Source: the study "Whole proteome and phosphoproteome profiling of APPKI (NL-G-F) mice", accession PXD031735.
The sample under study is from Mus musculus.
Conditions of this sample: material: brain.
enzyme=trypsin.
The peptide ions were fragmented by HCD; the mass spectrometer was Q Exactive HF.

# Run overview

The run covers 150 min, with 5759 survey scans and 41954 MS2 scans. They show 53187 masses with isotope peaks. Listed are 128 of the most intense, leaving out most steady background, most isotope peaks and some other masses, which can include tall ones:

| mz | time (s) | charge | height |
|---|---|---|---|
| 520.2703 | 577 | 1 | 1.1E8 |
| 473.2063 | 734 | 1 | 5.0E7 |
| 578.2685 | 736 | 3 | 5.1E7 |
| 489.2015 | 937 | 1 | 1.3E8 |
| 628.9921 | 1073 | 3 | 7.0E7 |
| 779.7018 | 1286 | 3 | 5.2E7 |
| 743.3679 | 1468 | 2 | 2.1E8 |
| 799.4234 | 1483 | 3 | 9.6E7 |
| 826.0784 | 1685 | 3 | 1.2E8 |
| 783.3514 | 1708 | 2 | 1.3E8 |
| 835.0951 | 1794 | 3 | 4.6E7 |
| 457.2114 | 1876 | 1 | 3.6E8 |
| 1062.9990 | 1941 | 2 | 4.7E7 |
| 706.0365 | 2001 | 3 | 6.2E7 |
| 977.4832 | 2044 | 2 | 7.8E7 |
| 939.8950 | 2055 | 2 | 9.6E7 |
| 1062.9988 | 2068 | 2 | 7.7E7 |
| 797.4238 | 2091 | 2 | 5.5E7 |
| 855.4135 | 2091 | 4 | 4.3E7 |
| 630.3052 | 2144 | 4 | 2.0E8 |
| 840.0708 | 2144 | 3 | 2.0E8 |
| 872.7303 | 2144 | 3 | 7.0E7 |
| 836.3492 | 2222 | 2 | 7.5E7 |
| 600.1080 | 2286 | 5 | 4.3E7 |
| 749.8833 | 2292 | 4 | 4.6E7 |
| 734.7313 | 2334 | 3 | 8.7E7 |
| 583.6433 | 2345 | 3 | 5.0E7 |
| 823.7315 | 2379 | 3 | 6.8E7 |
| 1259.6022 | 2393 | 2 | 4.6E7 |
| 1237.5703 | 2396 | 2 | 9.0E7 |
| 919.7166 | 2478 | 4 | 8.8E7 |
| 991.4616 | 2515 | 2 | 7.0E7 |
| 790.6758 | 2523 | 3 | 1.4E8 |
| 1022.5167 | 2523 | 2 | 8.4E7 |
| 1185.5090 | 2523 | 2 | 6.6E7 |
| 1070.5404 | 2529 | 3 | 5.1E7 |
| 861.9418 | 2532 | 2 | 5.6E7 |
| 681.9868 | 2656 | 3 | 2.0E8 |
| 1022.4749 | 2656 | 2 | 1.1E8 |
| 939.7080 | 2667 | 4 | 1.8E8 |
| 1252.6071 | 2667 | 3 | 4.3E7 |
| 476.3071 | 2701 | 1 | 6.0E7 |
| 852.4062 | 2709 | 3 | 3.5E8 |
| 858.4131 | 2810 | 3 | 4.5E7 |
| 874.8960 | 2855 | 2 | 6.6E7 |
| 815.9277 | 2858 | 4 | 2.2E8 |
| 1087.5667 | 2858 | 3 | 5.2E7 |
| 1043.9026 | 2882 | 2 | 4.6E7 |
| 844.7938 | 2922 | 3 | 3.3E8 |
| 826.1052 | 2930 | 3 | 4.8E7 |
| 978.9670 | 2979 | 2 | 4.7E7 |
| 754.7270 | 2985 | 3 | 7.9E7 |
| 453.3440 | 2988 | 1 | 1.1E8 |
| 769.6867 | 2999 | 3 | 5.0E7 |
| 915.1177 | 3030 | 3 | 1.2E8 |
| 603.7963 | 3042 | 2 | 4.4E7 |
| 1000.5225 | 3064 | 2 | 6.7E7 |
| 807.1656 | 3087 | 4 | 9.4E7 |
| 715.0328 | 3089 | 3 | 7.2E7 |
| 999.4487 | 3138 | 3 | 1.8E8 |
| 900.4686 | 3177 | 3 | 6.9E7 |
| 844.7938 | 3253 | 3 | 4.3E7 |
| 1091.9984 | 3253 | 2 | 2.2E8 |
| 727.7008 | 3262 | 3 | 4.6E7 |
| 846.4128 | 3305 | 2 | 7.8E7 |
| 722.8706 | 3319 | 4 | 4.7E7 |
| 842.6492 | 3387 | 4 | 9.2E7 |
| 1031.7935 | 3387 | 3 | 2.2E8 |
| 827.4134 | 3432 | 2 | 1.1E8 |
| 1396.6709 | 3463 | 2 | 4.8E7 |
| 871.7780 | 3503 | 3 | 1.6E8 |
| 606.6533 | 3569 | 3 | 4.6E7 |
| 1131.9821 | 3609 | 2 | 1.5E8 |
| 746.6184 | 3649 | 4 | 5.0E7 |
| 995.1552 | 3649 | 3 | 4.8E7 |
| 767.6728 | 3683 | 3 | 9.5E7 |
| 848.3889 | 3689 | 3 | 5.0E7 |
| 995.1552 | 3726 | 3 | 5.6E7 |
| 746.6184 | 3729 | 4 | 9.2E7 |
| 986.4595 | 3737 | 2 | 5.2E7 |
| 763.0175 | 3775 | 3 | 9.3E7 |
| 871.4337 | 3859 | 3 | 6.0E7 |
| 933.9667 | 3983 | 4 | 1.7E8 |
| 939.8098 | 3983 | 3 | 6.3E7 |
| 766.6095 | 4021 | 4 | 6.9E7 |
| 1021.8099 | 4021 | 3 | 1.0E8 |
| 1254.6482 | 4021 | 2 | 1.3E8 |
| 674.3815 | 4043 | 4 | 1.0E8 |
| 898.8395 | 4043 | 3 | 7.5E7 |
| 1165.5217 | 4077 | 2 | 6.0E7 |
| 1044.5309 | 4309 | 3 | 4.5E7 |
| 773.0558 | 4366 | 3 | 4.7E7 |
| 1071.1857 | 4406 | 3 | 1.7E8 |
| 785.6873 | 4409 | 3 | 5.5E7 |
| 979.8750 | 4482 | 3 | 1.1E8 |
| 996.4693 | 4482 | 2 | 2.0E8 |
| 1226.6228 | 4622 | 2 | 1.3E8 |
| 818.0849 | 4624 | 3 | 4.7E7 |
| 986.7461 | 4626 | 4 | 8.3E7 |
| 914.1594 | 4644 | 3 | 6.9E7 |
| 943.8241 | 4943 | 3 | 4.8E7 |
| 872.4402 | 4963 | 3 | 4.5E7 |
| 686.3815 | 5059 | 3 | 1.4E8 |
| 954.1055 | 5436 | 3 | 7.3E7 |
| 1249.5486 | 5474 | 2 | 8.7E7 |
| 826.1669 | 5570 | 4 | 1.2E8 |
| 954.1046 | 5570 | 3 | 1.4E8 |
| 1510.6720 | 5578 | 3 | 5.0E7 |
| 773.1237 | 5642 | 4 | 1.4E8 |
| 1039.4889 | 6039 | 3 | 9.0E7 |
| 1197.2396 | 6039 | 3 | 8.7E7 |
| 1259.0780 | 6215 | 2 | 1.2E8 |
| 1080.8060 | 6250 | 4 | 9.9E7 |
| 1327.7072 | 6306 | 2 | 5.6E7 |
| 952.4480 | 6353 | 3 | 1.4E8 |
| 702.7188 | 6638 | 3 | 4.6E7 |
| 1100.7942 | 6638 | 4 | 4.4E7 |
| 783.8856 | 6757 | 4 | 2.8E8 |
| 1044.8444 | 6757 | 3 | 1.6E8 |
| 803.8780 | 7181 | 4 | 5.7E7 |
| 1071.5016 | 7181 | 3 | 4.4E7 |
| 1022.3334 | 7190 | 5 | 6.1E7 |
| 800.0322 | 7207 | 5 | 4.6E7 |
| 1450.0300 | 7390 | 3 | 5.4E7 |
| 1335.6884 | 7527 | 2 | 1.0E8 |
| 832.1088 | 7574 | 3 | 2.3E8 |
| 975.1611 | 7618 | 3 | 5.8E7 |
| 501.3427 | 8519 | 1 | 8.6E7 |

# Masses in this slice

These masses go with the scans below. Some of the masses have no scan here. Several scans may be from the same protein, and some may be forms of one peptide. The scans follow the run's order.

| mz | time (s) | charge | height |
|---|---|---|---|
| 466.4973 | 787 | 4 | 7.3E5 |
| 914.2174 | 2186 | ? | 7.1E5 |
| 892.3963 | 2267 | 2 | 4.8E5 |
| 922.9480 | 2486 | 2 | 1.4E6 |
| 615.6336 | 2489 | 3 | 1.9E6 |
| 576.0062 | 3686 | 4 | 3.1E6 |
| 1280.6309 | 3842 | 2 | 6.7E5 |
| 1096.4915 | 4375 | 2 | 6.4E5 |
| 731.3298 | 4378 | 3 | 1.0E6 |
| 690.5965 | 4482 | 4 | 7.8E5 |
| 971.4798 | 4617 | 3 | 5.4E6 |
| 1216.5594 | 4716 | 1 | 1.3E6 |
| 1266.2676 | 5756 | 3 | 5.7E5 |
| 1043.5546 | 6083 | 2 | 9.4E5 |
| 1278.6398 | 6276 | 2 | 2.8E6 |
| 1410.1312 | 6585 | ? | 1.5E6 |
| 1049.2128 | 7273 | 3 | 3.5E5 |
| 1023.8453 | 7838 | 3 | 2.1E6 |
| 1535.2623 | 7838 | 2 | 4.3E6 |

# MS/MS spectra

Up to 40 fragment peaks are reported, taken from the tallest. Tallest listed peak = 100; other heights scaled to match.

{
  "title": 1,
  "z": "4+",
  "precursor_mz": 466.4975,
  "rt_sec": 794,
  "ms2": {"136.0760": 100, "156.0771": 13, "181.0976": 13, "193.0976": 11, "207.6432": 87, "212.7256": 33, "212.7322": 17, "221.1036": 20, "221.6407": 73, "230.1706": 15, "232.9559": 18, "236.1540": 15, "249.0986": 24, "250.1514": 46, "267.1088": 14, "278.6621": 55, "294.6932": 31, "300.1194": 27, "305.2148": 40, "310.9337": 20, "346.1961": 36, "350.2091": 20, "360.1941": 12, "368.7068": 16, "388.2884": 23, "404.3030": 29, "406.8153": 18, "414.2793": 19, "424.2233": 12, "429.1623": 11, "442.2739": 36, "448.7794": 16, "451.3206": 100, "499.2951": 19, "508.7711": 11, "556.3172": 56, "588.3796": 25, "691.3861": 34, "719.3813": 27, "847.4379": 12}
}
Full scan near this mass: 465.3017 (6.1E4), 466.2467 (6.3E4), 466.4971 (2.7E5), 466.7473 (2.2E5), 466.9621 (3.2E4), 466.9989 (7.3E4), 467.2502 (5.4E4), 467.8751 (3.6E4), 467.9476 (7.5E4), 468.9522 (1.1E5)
Sequence: [TMTpro]-HGGYQPSDEHK[TMTpro], 0.99
Protein: Creatine kinase B-type (Ckb, Q04447)
Annotation: 136.0760 Imm-Y; 221.6407 b1^2; 249.0986 internal EH-H2O; 250.1514 b2^2; 267.1088 internal EH; 278.6621 b3^2; 294.6932 y2^2; 300.1194 internal PSD; 305.2148 tag ion; 350.2091 y3-H2O^2; 360.1941 b4^2; 414.2793 a1; 424.2233 b5^2; 429.1623 internal PSDE; 442.2739 b1; 451.3206 y1; 499.2951 b2; 508.7711 y6^2; 556.3172 b3; 588.3796 y2; 691.3861 a4; 719.3813 b4; 847.4379 b5

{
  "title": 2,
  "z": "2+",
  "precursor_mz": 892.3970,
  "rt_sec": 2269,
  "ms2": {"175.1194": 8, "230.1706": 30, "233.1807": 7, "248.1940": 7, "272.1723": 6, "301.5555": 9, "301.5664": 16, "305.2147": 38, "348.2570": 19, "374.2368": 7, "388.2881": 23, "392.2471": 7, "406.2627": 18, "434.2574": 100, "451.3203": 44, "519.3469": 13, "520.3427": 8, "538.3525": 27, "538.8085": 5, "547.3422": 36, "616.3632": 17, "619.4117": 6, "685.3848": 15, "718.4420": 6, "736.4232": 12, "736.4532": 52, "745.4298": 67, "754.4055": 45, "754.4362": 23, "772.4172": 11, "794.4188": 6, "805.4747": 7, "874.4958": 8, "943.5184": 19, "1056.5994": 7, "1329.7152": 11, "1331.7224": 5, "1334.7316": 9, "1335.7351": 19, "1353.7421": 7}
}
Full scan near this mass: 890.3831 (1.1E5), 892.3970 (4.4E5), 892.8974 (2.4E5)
Sequence: [TMTpro]-EIS[Phospho]S[Phospho]S[Phospho]PTSK[TMTpro], 0.99
Protein: Serine/arginine repetitive matrix protein 2 (Srrm2, Q8BTI8)
Annotation: 305.2147 tag ion; 406.2627 a1; 434.2574 b1; 451.3203 y1; 519.3469 a2; 520.3427 y2-H2O; 538.3525 y2; 547.3422 b2; 616.3632 b3-H3PO4; 718.4420 y4-H2O; 736.4532 y4; 805.4747 y5-H3PO4

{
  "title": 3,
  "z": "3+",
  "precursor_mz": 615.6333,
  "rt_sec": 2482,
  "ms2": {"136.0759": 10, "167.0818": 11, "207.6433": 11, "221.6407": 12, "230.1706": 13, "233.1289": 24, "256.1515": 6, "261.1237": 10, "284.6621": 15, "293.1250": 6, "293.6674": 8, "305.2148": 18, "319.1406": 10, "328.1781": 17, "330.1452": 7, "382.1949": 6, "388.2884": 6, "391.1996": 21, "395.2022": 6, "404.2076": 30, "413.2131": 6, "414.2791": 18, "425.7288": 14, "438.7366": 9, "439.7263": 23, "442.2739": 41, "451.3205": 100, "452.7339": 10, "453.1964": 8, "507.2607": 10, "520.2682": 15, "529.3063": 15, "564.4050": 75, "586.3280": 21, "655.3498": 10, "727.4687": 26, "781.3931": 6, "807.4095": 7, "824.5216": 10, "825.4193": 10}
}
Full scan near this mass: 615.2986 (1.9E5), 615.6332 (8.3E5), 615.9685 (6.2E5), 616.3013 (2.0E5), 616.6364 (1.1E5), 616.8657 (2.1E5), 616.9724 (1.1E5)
Sequence: [TMTpro]-HSGS[Phospho]TS[Phospho]PYLK[TMTpro], 0.80; [TMTpro]-HSGS[Phospho]T[Phospho]SPYLK[TMTpro], 0.10
Protein: Serine/arginine repetitive matrix protein 2 (Srrm2, Q8BTI8)
Annotation for the first candidate: 136.0759 Imm-Y; 221.6407 b1^2; 233.1289 internal PY-CO; 256.1515 b2-H2O^2; 261.1237 internal PY; 284.6621 b3-H2O^2; 293.6674 b3^2; 305.2148 tag ion; 328.1781 b4-H3PO4^2; 414.2791 a1; 442.2739 b1; 451.3205 y1; 529.3063 b2; 564.4050 y2; 586.3280 b3; 655.3498 b4-H3PO4; 727.4687 y3; 824.5216 y4

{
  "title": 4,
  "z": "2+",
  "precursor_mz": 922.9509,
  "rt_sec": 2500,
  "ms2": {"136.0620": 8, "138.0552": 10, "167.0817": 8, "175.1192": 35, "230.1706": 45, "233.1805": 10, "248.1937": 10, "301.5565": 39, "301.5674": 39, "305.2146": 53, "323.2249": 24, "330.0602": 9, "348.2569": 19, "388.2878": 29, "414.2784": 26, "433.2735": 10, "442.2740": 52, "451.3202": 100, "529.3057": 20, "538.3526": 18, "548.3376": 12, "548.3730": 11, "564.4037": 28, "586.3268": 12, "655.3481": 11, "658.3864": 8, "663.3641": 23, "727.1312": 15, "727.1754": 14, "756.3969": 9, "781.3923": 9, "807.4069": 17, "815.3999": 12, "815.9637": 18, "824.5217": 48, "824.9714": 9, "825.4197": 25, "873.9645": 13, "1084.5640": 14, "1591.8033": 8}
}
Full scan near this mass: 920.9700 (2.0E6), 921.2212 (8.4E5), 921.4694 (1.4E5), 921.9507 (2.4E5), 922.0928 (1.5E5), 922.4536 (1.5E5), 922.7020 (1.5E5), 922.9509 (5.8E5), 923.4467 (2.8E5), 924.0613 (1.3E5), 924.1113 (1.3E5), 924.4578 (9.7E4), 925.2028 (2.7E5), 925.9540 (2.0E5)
Sequence: [TMTpro]-HSGS[Phospho]TS[Phospho]PYLK[TMTpro], 0.60; [TMTpro]-HSGST[Phospho]S[Phospho]PYLK[TMTpro], 0.35
Protein: Serine/arginine repetitive matrix protein 2 (Srrm2, Q8BTI8)
Annotation for the first candidate: 305.2146 tag ion; 414.2784 a1; 442.2740 b1; 451.3202 y1; 529.3057 b2; 564.4037 y2; 586.3268 b3; 655.3481 b4-H3PO4; 756.3969 b5-H3PO4; 824.5217 y4; 873.9645 precursor-H3PO4^2

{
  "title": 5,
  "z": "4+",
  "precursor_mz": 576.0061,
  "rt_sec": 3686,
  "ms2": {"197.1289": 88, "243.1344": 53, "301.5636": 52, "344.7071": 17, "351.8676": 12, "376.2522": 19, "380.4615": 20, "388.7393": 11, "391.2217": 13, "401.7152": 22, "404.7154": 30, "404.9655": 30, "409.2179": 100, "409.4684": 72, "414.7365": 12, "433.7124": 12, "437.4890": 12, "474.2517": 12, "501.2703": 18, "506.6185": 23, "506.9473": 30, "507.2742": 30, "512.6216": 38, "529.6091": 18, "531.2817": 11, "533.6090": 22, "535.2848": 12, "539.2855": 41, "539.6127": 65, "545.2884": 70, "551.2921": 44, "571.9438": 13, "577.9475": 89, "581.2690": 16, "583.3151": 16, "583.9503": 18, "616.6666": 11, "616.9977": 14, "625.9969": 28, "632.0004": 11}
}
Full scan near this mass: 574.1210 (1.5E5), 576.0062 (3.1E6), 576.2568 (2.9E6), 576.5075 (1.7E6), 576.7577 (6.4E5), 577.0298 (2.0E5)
Sequence: no reliable match

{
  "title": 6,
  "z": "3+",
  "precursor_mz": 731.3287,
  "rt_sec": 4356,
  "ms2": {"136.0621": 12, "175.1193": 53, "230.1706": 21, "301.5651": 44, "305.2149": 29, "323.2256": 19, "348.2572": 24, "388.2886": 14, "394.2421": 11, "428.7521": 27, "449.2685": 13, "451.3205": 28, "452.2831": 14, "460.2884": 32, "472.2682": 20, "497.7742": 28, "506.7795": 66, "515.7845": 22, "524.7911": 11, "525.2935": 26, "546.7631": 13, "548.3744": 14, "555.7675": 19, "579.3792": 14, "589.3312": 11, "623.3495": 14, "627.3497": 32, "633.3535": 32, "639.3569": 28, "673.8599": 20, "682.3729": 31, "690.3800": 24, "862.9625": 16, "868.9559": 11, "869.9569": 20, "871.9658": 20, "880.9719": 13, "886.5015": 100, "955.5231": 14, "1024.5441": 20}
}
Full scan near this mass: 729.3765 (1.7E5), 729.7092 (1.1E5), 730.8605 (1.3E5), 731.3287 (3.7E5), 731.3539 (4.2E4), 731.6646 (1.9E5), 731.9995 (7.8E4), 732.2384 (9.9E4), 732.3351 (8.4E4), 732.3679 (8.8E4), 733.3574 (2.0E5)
Sequence: [TMTpro]-GSLS[Phospho]RSS[Phospho]S[Phospho]PVTELTAR, 0.60; [TMTpro]-GSLS[Phospho]RS[Phospho]SS[Phospho]PVTELTAR, 0.30
Protein: Serine/arginine repetitive matrix protein 2 (Srrm2, Q8BTI8)
Annotation for the first candidate: 175.1193 y1; 305.2149 tag ion; 394.2421 b5-H3PO4^2; 449.2685 b2; 460.2884 y4; 589.3312 y5; 690.3800 y6; 886.5015 y8; 955.5231 y9-H3PO4

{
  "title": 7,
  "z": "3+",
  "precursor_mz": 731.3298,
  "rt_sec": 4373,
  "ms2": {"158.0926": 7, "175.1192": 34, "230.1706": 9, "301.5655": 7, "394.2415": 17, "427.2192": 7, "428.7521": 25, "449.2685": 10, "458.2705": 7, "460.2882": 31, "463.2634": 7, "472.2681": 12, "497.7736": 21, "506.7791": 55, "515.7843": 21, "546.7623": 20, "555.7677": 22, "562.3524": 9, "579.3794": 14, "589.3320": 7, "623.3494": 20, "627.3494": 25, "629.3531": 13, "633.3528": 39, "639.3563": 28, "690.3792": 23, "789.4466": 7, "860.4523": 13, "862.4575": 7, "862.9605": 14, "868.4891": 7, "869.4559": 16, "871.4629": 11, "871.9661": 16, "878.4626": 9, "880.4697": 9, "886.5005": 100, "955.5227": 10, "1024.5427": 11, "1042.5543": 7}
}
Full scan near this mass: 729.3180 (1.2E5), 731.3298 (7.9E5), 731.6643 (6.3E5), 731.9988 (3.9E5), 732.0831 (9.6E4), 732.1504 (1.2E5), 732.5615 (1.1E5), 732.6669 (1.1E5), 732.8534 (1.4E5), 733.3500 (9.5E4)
Sequence: [TMTpro]-GSLS[Phospho]RS[Phospho]SS[Phospho]PVTELTAR, 0.75; [TMTpro]-GSLS[Phospho]RSS[Phospho]S[Phospho]PVTELTAR, 0.15
Protein: Serine/arginine repetitive matrix protein 2 (Srrm2, Q8BTI8)
Annotation for the first candidate: 158.0926 y1-NH3; 175.1192 y1; 394.2415 b5-H3PO4^2; 427.2192 internal PVTE; 449.2685 b2; 460.2882 y4; 562.3524 b3; 589.3320 y5; 690.3792 y6; 789.4466 y7; 868.4891 y8-H2O; 886.5005 y8; 955.5227 y9-H3PO4; 1042.5543 y10-H3PO4

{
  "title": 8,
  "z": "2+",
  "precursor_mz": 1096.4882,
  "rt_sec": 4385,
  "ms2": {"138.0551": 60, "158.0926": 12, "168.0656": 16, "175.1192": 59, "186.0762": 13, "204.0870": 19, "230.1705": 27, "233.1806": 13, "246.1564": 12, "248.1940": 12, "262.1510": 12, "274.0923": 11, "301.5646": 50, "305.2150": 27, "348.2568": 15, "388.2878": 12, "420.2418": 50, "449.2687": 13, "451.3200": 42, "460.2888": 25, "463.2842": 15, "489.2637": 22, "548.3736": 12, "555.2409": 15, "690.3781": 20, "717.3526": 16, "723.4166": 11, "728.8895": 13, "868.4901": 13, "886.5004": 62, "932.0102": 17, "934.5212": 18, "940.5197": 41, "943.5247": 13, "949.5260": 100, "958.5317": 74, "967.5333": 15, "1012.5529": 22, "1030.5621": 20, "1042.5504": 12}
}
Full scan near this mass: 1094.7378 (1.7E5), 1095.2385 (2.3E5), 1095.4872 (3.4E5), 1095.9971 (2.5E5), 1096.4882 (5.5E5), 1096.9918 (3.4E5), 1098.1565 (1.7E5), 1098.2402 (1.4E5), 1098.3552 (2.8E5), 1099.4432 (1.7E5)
Sequence: [TMTpro]-GSLS[Phospho]RS[Phospho]SS[Phospho]PVTELTAR, 0.55; [TMTpro]-GSLS[Phospho]RSS[Phospho]S[Phospho]PVTELTAR, 0.10; [TMTpro]-GSLSRS[Phospho]S[Phospho]S[Phospho]PVTELTAR, 0.10
Protein: Serine/arginine repetitive matrix protein 2 (Srrm2, Q8BTI8), if the peptide is right
Annotation for the first candidate: 158.0926 y1-NH3; 175.1192 y1; 246.1564 y2; 305.2150 tag ion; 449.2687 b2; 460.2888 y4; 690.3781 y6; 868.4901 y8-H2O; 886.5004 y8; 1042.5504 y10-H3PO4

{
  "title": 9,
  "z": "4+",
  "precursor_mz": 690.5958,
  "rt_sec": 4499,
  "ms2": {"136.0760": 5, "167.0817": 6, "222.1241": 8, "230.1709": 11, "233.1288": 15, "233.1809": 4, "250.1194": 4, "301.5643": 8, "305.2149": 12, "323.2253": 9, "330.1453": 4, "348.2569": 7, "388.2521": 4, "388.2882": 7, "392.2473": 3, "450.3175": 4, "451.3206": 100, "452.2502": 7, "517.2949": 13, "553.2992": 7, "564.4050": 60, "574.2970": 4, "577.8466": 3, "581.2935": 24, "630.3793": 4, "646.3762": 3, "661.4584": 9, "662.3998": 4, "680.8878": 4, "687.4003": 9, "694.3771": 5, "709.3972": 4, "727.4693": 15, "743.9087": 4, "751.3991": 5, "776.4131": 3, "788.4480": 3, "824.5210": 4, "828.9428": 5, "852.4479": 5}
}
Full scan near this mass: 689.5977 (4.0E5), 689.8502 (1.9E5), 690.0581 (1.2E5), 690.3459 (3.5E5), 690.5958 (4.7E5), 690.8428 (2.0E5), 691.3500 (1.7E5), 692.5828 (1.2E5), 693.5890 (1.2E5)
Sequence: [TMTpro]-M[Oxidation]ELGTPLRHS[Phospho]GSTS[Phospho]PYLK[TMTpro] as its M+1 isotope, 0.25; [TMTpro]-M[Oxidation]ELGTPLRHSGS[Phospho]TS[Phospho]PYLK[TMTpro] as its M+1 isotope, 0.25; [TMTpro]-M[Oxidation]ELGTPLRHSGST[Phospho]S[Phospho]PYLK[TMTpro] as its M+1 isotope, 0.20; [TMTpro]-M[Oxidation]ELGTPLRHS[Phospho]GS[Phospho]TSPYLK[TMTpro] as its M+1 isotope, 0.10
Protein: Serine/arginine repetitive matrix protein 2 (Srrm2, Q8BTI8), if the peptide is right
Annotation for the first candidate: 136.0760 Imm-Y; 305.2149 tag ion; 451.3206 y1; 452.2502 b1; 517.2949 b2-CH4SO; 553.2992 a2; 564.4050 y2; 581.2935 b2; 630.3793 b3-CH4SO; 687.4003 b4-CH4SO; 694.3771 b3; 727.4693 y3; 751.3991 b4; 788.4480 b5-CH4SO; 824.5210 y4; 852.4479 b5

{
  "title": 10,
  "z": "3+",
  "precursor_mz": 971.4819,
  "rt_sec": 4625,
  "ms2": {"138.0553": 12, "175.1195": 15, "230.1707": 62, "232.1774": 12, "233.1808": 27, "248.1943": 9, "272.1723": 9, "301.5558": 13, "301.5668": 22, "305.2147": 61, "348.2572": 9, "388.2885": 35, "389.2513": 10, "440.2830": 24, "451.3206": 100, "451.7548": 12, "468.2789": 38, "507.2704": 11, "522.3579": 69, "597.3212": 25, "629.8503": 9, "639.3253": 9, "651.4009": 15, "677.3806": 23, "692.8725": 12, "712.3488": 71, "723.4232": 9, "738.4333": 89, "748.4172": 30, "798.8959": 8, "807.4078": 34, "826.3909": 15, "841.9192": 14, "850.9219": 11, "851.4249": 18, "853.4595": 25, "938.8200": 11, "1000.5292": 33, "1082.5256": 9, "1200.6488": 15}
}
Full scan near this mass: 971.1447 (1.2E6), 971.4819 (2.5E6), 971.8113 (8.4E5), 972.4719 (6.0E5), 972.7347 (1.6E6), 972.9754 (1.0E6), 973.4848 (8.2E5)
Sequence: [TMTpro]-YEDNK[TMTpro]GS[Phospho]NDSIFDSEAK[TMTpro] as its M+1 isotope, 0.99
Protein: Cytoplasmic phosphatidylinositol transfer protein 1 (Pitpnc1, Q8K4R4)
Annotation: 305.2147 tag ion; 440.2830 a1; 451.3206 y1; 468.2789 b1; 522.3579 y2; 597.3212 b2; 629.8503 b5^2; 651.4009 y3; 692.8725 b7-H3PO4^2; 712.3488 b3; 738.4333 y4; 807.4078 b9-H3PO4^2; 826.3909 b4; 850.9219 b10-H3PO4^2; 851.4249 b10-H3PO4^2+i; 853.4595 y5; 1000.5292 y6; 1200.6488 y8

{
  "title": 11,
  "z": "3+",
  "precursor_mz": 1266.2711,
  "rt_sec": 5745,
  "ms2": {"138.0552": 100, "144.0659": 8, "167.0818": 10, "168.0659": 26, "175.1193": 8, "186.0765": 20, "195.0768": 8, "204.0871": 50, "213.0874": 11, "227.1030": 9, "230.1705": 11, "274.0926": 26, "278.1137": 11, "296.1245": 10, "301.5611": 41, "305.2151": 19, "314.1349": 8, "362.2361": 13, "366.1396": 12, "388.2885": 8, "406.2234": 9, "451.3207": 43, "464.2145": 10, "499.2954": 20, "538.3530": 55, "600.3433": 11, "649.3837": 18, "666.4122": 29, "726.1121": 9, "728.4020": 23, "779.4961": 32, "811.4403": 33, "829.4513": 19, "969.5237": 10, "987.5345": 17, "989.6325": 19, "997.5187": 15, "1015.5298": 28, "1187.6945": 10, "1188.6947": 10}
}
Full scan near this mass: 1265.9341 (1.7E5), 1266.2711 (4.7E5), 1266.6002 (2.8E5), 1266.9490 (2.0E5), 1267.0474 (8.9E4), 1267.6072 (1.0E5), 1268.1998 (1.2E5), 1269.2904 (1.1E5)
Sequence: [TMTpro]-GHTQTWPDTSS[Phospho]PEVM[Oxidation]QTQVES[Phospho]PLLQSK[TMTpro] as its M+1 isotope, 0.50; [TMTpro]-GHTQTWPDTS[Phospho]SPEVM[Oxidation]QTQVES[Phospho]PLLQSK[TMTpro] as its M+1 isotope, 0.15; [TMTpro]-GHTQTWPDT[Phospho]SSPEVM[Oxidation]QTQVES[Phospho]PLLQSK[TMTpro] as its M+1 isotope, 0.10; [TMTpro]-GHTQTWPDTSSPEVM[Oxidation]QT[Phospho]QVES[Phospho]PLLQSK[TMTpro] as its M+1 isotope, 0.05
Protein: Serine/arginine repetitive matrix protein 2 (Srrm2, Q8BTI8), if the peptide is right
Annotation for the first candidate: 213.0874 internal PD; 227.1030 internal PE; 296.1245 internal PDT-H2O; 305.2151 tag ion; 314.1349 internal PDT; 362.2361 b1; 406.2234 b5-H2O^2; 451.3207 y1; 499.2954 b2; 538.3530 y2; 600.3433 b3; 649.3837 y3-NH3; 666.4122 y3; 728.4020 b4; 779.4961 y4; 811.4403 b5-H2O; 829.4513 b5; 987.5345 a6; 989.6325 y6; 997.5187 b6-H2O; 1015.5298 b6; 1187.6945 y8-H3PO4; 1188.6947 y8-H3PO4+i

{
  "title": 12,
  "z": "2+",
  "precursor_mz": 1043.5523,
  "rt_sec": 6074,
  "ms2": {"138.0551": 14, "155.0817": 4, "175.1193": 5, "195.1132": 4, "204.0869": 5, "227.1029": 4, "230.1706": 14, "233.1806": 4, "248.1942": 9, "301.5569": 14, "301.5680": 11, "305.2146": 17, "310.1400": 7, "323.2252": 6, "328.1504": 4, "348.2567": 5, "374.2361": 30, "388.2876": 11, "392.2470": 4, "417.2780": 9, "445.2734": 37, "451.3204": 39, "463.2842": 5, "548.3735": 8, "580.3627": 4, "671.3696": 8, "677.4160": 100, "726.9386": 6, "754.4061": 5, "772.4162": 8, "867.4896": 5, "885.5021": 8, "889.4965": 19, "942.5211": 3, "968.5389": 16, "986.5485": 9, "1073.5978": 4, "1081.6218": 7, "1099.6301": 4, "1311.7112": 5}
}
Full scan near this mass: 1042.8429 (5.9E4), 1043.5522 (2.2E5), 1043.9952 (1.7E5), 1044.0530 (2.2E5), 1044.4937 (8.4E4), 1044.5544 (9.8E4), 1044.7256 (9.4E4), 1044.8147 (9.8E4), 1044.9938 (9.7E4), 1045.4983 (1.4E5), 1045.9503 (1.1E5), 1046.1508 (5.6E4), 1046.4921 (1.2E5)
Sequence: [TMTpro]-S[Phospho]APETLTLPDPEK[TMTpro], 0.55; [TMTpro]-SAPET[Phospho]LTLPDPEK[TMTpro], 0.35; [TMTpro]-SAPETLT[Phospho]LPDPEK[TMTpro], 0.10
Protein: Cytoplasmic phosphatidylinositol transfer protein 1 (Pitpnc1, Q8K4R4)
Annotation for the first candidate: 227.1029 internal PE; 305.2146 tag ion; 310.1400 internal PDP; 328.1504 internal PET; 445.2734 b2-H3PO4; 451.3204 y1; 580.3627 y2; 671.3696 b4-H3PO4; 677.4160 y3; 885.5021 b6-H3PO4; 889.4965 y5; 986.5485 b7-H3PO4; 1099.6301 b8-H3PO4; 1311.7112 b10-H3PO4

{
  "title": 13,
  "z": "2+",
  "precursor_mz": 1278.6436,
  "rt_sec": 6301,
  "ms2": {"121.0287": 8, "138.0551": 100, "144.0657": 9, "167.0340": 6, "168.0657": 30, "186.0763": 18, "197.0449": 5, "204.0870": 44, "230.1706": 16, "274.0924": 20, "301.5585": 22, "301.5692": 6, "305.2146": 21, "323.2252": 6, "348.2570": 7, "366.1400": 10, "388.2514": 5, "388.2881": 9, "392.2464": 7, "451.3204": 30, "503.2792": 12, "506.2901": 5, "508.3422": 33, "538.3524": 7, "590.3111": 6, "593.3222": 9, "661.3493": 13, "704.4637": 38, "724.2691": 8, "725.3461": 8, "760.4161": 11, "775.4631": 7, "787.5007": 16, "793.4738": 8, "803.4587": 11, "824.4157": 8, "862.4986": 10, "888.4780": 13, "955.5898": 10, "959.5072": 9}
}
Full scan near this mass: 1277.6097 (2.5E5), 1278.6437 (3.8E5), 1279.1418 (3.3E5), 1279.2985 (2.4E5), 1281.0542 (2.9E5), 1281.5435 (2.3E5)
Sequence: [TMTpro]-M[Oxidation]DSAVQASLS[Phospho]LPAT[Phospho]PVGK[TMTpro], 0.45; [TMTpro]-M[Oxidation]DSAVQAS[Phospho]LSLPAT[Phospho]PVGK[TMTpro], 0.45
Protein: Nuclear distribution protein nudE-like 1 (Ndel1, Q9ERR1)
Annotation for the first candidate: 305.2146 tag ion; 451.3204 y1; 503.2792 b2-CH4SO; 508.3422 y2; 590.3111 b3-CH4SO; 661.3493 b4-CH4SO; 704.4637 y4; 725.3461 b4; 760.4161 b5-CH4SO; 787.5007 y5-H3PO4; 824.4157 b5; 888.4780 b6-CH4SO; 955.5898 y7-H3PO4; 959.5072 b7-CH4SO

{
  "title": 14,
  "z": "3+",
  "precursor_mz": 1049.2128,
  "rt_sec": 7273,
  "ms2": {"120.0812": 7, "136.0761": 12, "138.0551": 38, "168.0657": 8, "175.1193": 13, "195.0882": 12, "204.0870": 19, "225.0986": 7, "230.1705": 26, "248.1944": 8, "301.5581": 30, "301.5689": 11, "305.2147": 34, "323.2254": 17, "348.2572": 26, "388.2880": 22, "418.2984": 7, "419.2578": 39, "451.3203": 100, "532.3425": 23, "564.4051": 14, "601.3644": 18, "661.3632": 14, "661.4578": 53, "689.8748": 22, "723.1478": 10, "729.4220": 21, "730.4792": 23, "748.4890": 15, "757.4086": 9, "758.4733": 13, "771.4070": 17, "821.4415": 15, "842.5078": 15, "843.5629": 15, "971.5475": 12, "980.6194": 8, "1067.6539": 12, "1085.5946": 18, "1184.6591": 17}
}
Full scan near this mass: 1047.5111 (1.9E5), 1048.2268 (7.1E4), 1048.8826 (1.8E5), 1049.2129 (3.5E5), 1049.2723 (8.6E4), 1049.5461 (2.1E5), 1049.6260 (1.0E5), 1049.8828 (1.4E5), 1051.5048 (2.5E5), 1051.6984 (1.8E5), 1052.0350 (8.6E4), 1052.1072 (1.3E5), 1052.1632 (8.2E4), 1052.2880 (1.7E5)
Sequence: [TMTpro]-NLS[Phospho]QIENVHGYVLQSHIS[Phospho]PLK[TMTpro] as its M+1 isotope, 0.95
Protein: Disks large homolog 2 (Dlg2, Q91XM9)
Annotation: 136.0761 Imm-Y; 195.0882 internal HG; 225.0986 internal SH; 305.2147 tag ion; 419.2578 b1; 451.3203 y1; 532.3425 b2; 564.4051 y2; 601.3644 b3-H3PO4; 661.3632 b9-H3PO4^2; 661.4578 y3; 689.8748 b10-H3PO4^2; 729.4220 b4-H3PO4; 730.4792 y4-H3PO4; 771.4070 b11-H3PO4^2; 842.5078 b5-H3PO4; 843.5629 y5-H3PO4; 971.5475 b6-H3PO4; 980.6194 y6-H3PO4; 1067.6539 y7-H3PO4; 1085.5946 b7-H3PO4; 1184.6591 b8-H3PO4

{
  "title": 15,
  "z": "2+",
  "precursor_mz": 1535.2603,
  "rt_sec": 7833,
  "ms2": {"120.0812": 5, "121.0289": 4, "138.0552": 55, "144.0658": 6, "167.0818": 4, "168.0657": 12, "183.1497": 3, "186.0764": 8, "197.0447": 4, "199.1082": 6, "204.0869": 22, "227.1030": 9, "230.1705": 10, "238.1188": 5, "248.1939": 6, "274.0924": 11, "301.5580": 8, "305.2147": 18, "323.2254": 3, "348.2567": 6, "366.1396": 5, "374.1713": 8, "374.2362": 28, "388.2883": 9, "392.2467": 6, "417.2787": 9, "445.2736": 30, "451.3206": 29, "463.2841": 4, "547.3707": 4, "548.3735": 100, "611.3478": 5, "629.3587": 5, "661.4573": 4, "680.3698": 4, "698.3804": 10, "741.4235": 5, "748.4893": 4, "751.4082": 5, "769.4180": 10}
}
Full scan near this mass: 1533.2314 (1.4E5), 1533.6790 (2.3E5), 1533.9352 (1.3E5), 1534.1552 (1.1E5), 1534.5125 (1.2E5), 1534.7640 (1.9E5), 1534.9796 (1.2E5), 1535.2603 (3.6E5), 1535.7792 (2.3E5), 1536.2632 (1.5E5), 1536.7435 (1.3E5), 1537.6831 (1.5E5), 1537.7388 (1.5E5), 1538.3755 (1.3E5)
Sequence: [TMTpro]-SAPS[Phospho]SAPST[Phospho]PLSTDAPEFLSIPK[TMTpro] as its M+1 isotope, 0.15; [TMTpro]-SAPS[Phospho]SAPSTPLST[Phospho]DAPEFLSIPK[TMTpro] as its M+1 isotope, 0.10; [TMTpro]-SAPS[Phospho]SAPSTPLS[Phospho]TDAPEFLSIPK[TMTpro] as its M+1 isotope, 0.10; [TMTpro]-SAPSS[Phospho]APST[Phospho]PLSTDAPEFLSIPK[TMTpro] as its M+1 isotope, 0.05
Protein: Cytoplasmic phosphatidylinositol transfer protein 1 (Pitpnc1, Q8K4R4), if the peptide is right
Annotation for the first candidate: 120.0812 Imm-F; 305.2147 tag ion; 374.1713 internal PEF; 392.2467 b1; 445.2736 b2-H2O; 451.3206 y1; 463.2841 b2; 548.3735 y2; 629.3587 b4-H3PO4; 661.4573 y3; 748.4893 y4

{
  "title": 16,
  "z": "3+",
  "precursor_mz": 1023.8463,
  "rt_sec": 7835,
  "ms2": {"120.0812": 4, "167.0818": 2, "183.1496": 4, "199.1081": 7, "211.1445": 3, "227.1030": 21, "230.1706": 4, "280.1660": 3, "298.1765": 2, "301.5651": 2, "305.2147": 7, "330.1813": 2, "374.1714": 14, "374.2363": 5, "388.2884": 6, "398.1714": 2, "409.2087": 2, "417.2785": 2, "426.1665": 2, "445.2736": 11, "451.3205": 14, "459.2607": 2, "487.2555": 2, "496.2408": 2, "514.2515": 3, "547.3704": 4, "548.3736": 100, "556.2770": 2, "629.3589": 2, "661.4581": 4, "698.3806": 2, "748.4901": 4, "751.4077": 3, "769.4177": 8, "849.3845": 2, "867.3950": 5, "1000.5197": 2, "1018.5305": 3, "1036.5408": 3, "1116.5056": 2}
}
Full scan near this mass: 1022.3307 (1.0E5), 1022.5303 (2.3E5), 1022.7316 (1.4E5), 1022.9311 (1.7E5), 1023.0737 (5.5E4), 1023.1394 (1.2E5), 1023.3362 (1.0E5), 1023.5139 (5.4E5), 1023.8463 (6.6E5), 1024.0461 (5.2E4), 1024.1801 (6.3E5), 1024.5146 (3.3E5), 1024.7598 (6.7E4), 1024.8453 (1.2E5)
Sequence: [TMTpro]-S[Phospho]APSSAPST[Phospho]PLSTDAPEFLSIPK[TMTpro] as its M+1 isotope, 0.30; [TMTpro]-S[Phospho]APSS[Phospho]APSTPLSTDAPEFLSIPK[TMTpro] as its M+1 isotope, 0.20; [TMTpro]-S[Phospho]APSSAPSTPLS[Phospho]TDAPEFLSIPK[TMTpro] as its M+1 isotope, 0.05; [TMTpro]-SAPS[Phospho]SAPST[Phospho]PLSTDAPEFLSIPK[TMTpro] as its M+1 isotope, 0.05
Protein: Cytoplasmic phosphatidylinositol transfer protein 1 (Pitpnc1, Q8K4R4), if the peptide is right
Annotation for the first candidate: 120.0812 Imm-F; 183.1496 internal PL-CO; 199.1081 internal PE-CO; 211.1445 internal PL; 227.1030 internal PE; 280.1660 internal PLS-H2O; 298.1765 internal PLS; 305.2147 tag ion; 374.1714 internal PEF; 445.2736 b2-H3PO4; 451.3205 y1; 487.2555 internal PEFL; 514.2515 internal PLSTD; 548.3736 y2; 629.3589 b4-H3PO4; 661.4581 y3; 748.4901 y4; 867.3950 b6-H2O; 1000.5197 y15^2

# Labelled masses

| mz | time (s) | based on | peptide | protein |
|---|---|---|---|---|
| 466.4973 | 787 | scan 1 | [TMTpro]-HGGYQPSDEHK[TMTpro] | Ckb |
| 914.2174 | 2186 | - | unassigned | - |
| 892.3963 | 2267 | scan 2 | [TMTpro]-EIS[Phospho]S[Phospho]S[Phospho]PTSK[TMTpro] | Srrm2 |
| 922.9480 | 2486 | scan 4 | [TMTpro]-HSGS[Phospho]TS[Phospho]PYLK[TMTpro] (site uncertain) | Srrm2 |
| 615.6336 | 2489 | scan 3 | [TMTpro]-HSGS[Phospho]TS[Phospho]PYLK[TMTpro] (site uncertain) | Srrm2 |
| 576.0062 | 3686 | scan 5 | unassigned | - |
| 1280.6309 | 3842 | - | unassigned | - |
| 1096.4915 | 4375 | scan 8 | [TMTpro]-GSLS[Phospho]RS[Phospho]SS[Phospho]PVTELTAR (uncertain) | Srrm2, if the peptide is right |
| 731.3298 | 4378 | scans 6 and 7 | [TMTpro]-GSLS[Phospho]RS[Phospho]SS[Phospho]PVTELTAR (site uncertain) | Srrm2 |
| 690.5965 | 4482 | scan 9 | [TMTpro]-M[Oxidation]ELGTPLRHS[Phospho]GSTS[Phospho]PYLK[TMTpro] as its M+1 isotope (only a guess) | Srrm2, if the peptide is right |
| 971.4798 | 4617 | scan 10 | [TMTpro]-YEDNK[TMTpro]GS[Phospho]NDSIFDSEAK[TMTpro] as its M+1 isotope | Pitpnc1 |
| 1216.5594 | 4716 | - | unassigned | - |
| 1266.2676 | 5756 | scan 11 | [TMTpro]-GHTQTWPDTSS[Phospho]PEVM[Oxidation]QTQVES[Phospho]PLLQSK[TMTpro] as its M+1 isotope (only a guess) | Srrm2, if the peptide is right |
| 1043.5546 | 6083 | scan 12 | [TMTpro]-S[Phospho]APETLTLPDPEK[TMTpro] (site uncertain) | Pitpnc1 |
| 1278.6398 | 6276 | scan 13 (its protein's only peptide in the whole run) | [TMTpro]-M[Oxidation]DSAVQASLS[Phospho]LPAT[Phospho]PVGK[TMTpro] (site uncertain) | Ndel1 (rests on one peptide) |
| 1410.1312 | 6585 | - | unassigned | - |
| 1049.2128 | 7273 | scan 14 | [TMTpro]-NLS[Phospho]QIENVHGYVLQSHIS[Phospho]PLK[TMTpro] as its M+1 isotope | Dlg2 |
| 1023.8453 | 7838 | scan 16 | [TMTpro]-S[Phospho]APSSAPST[Phospho]PLSTDAPEFLSIPK[TMTpro] as its M+1 isotope (only a guess) | Pitpnc1, if the peptide is right |
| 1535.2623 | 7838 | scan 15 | [TMTpro]-SAPS[Phospho]SAPST[Phospho]PLSTDAPEFLSIPK[TMTpro] as its M+1 isotope (only a guess) | Pitpnc1, if the peptide is right |

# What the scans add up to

- Scans 2, 3, 4, 6 and 7: 3 peptides of Serine/arginine repetitive matrix protein 2 (Srrm2, Q8BTI8). These scans cover residues 450-458, 959-968 and 1061-1076 of its 2703 residues. Scans 8, 9 and 11 may belong here too.
- Scans 10 and 12: 2 peptides of Cytoplasmic phosphatidylinositol transfer protein 1 (Pitpnc1, Q8K4R4). These scans cover residues 113-129 and 299-311 of its 332 residues. Scans 15 and 16 may belong here too.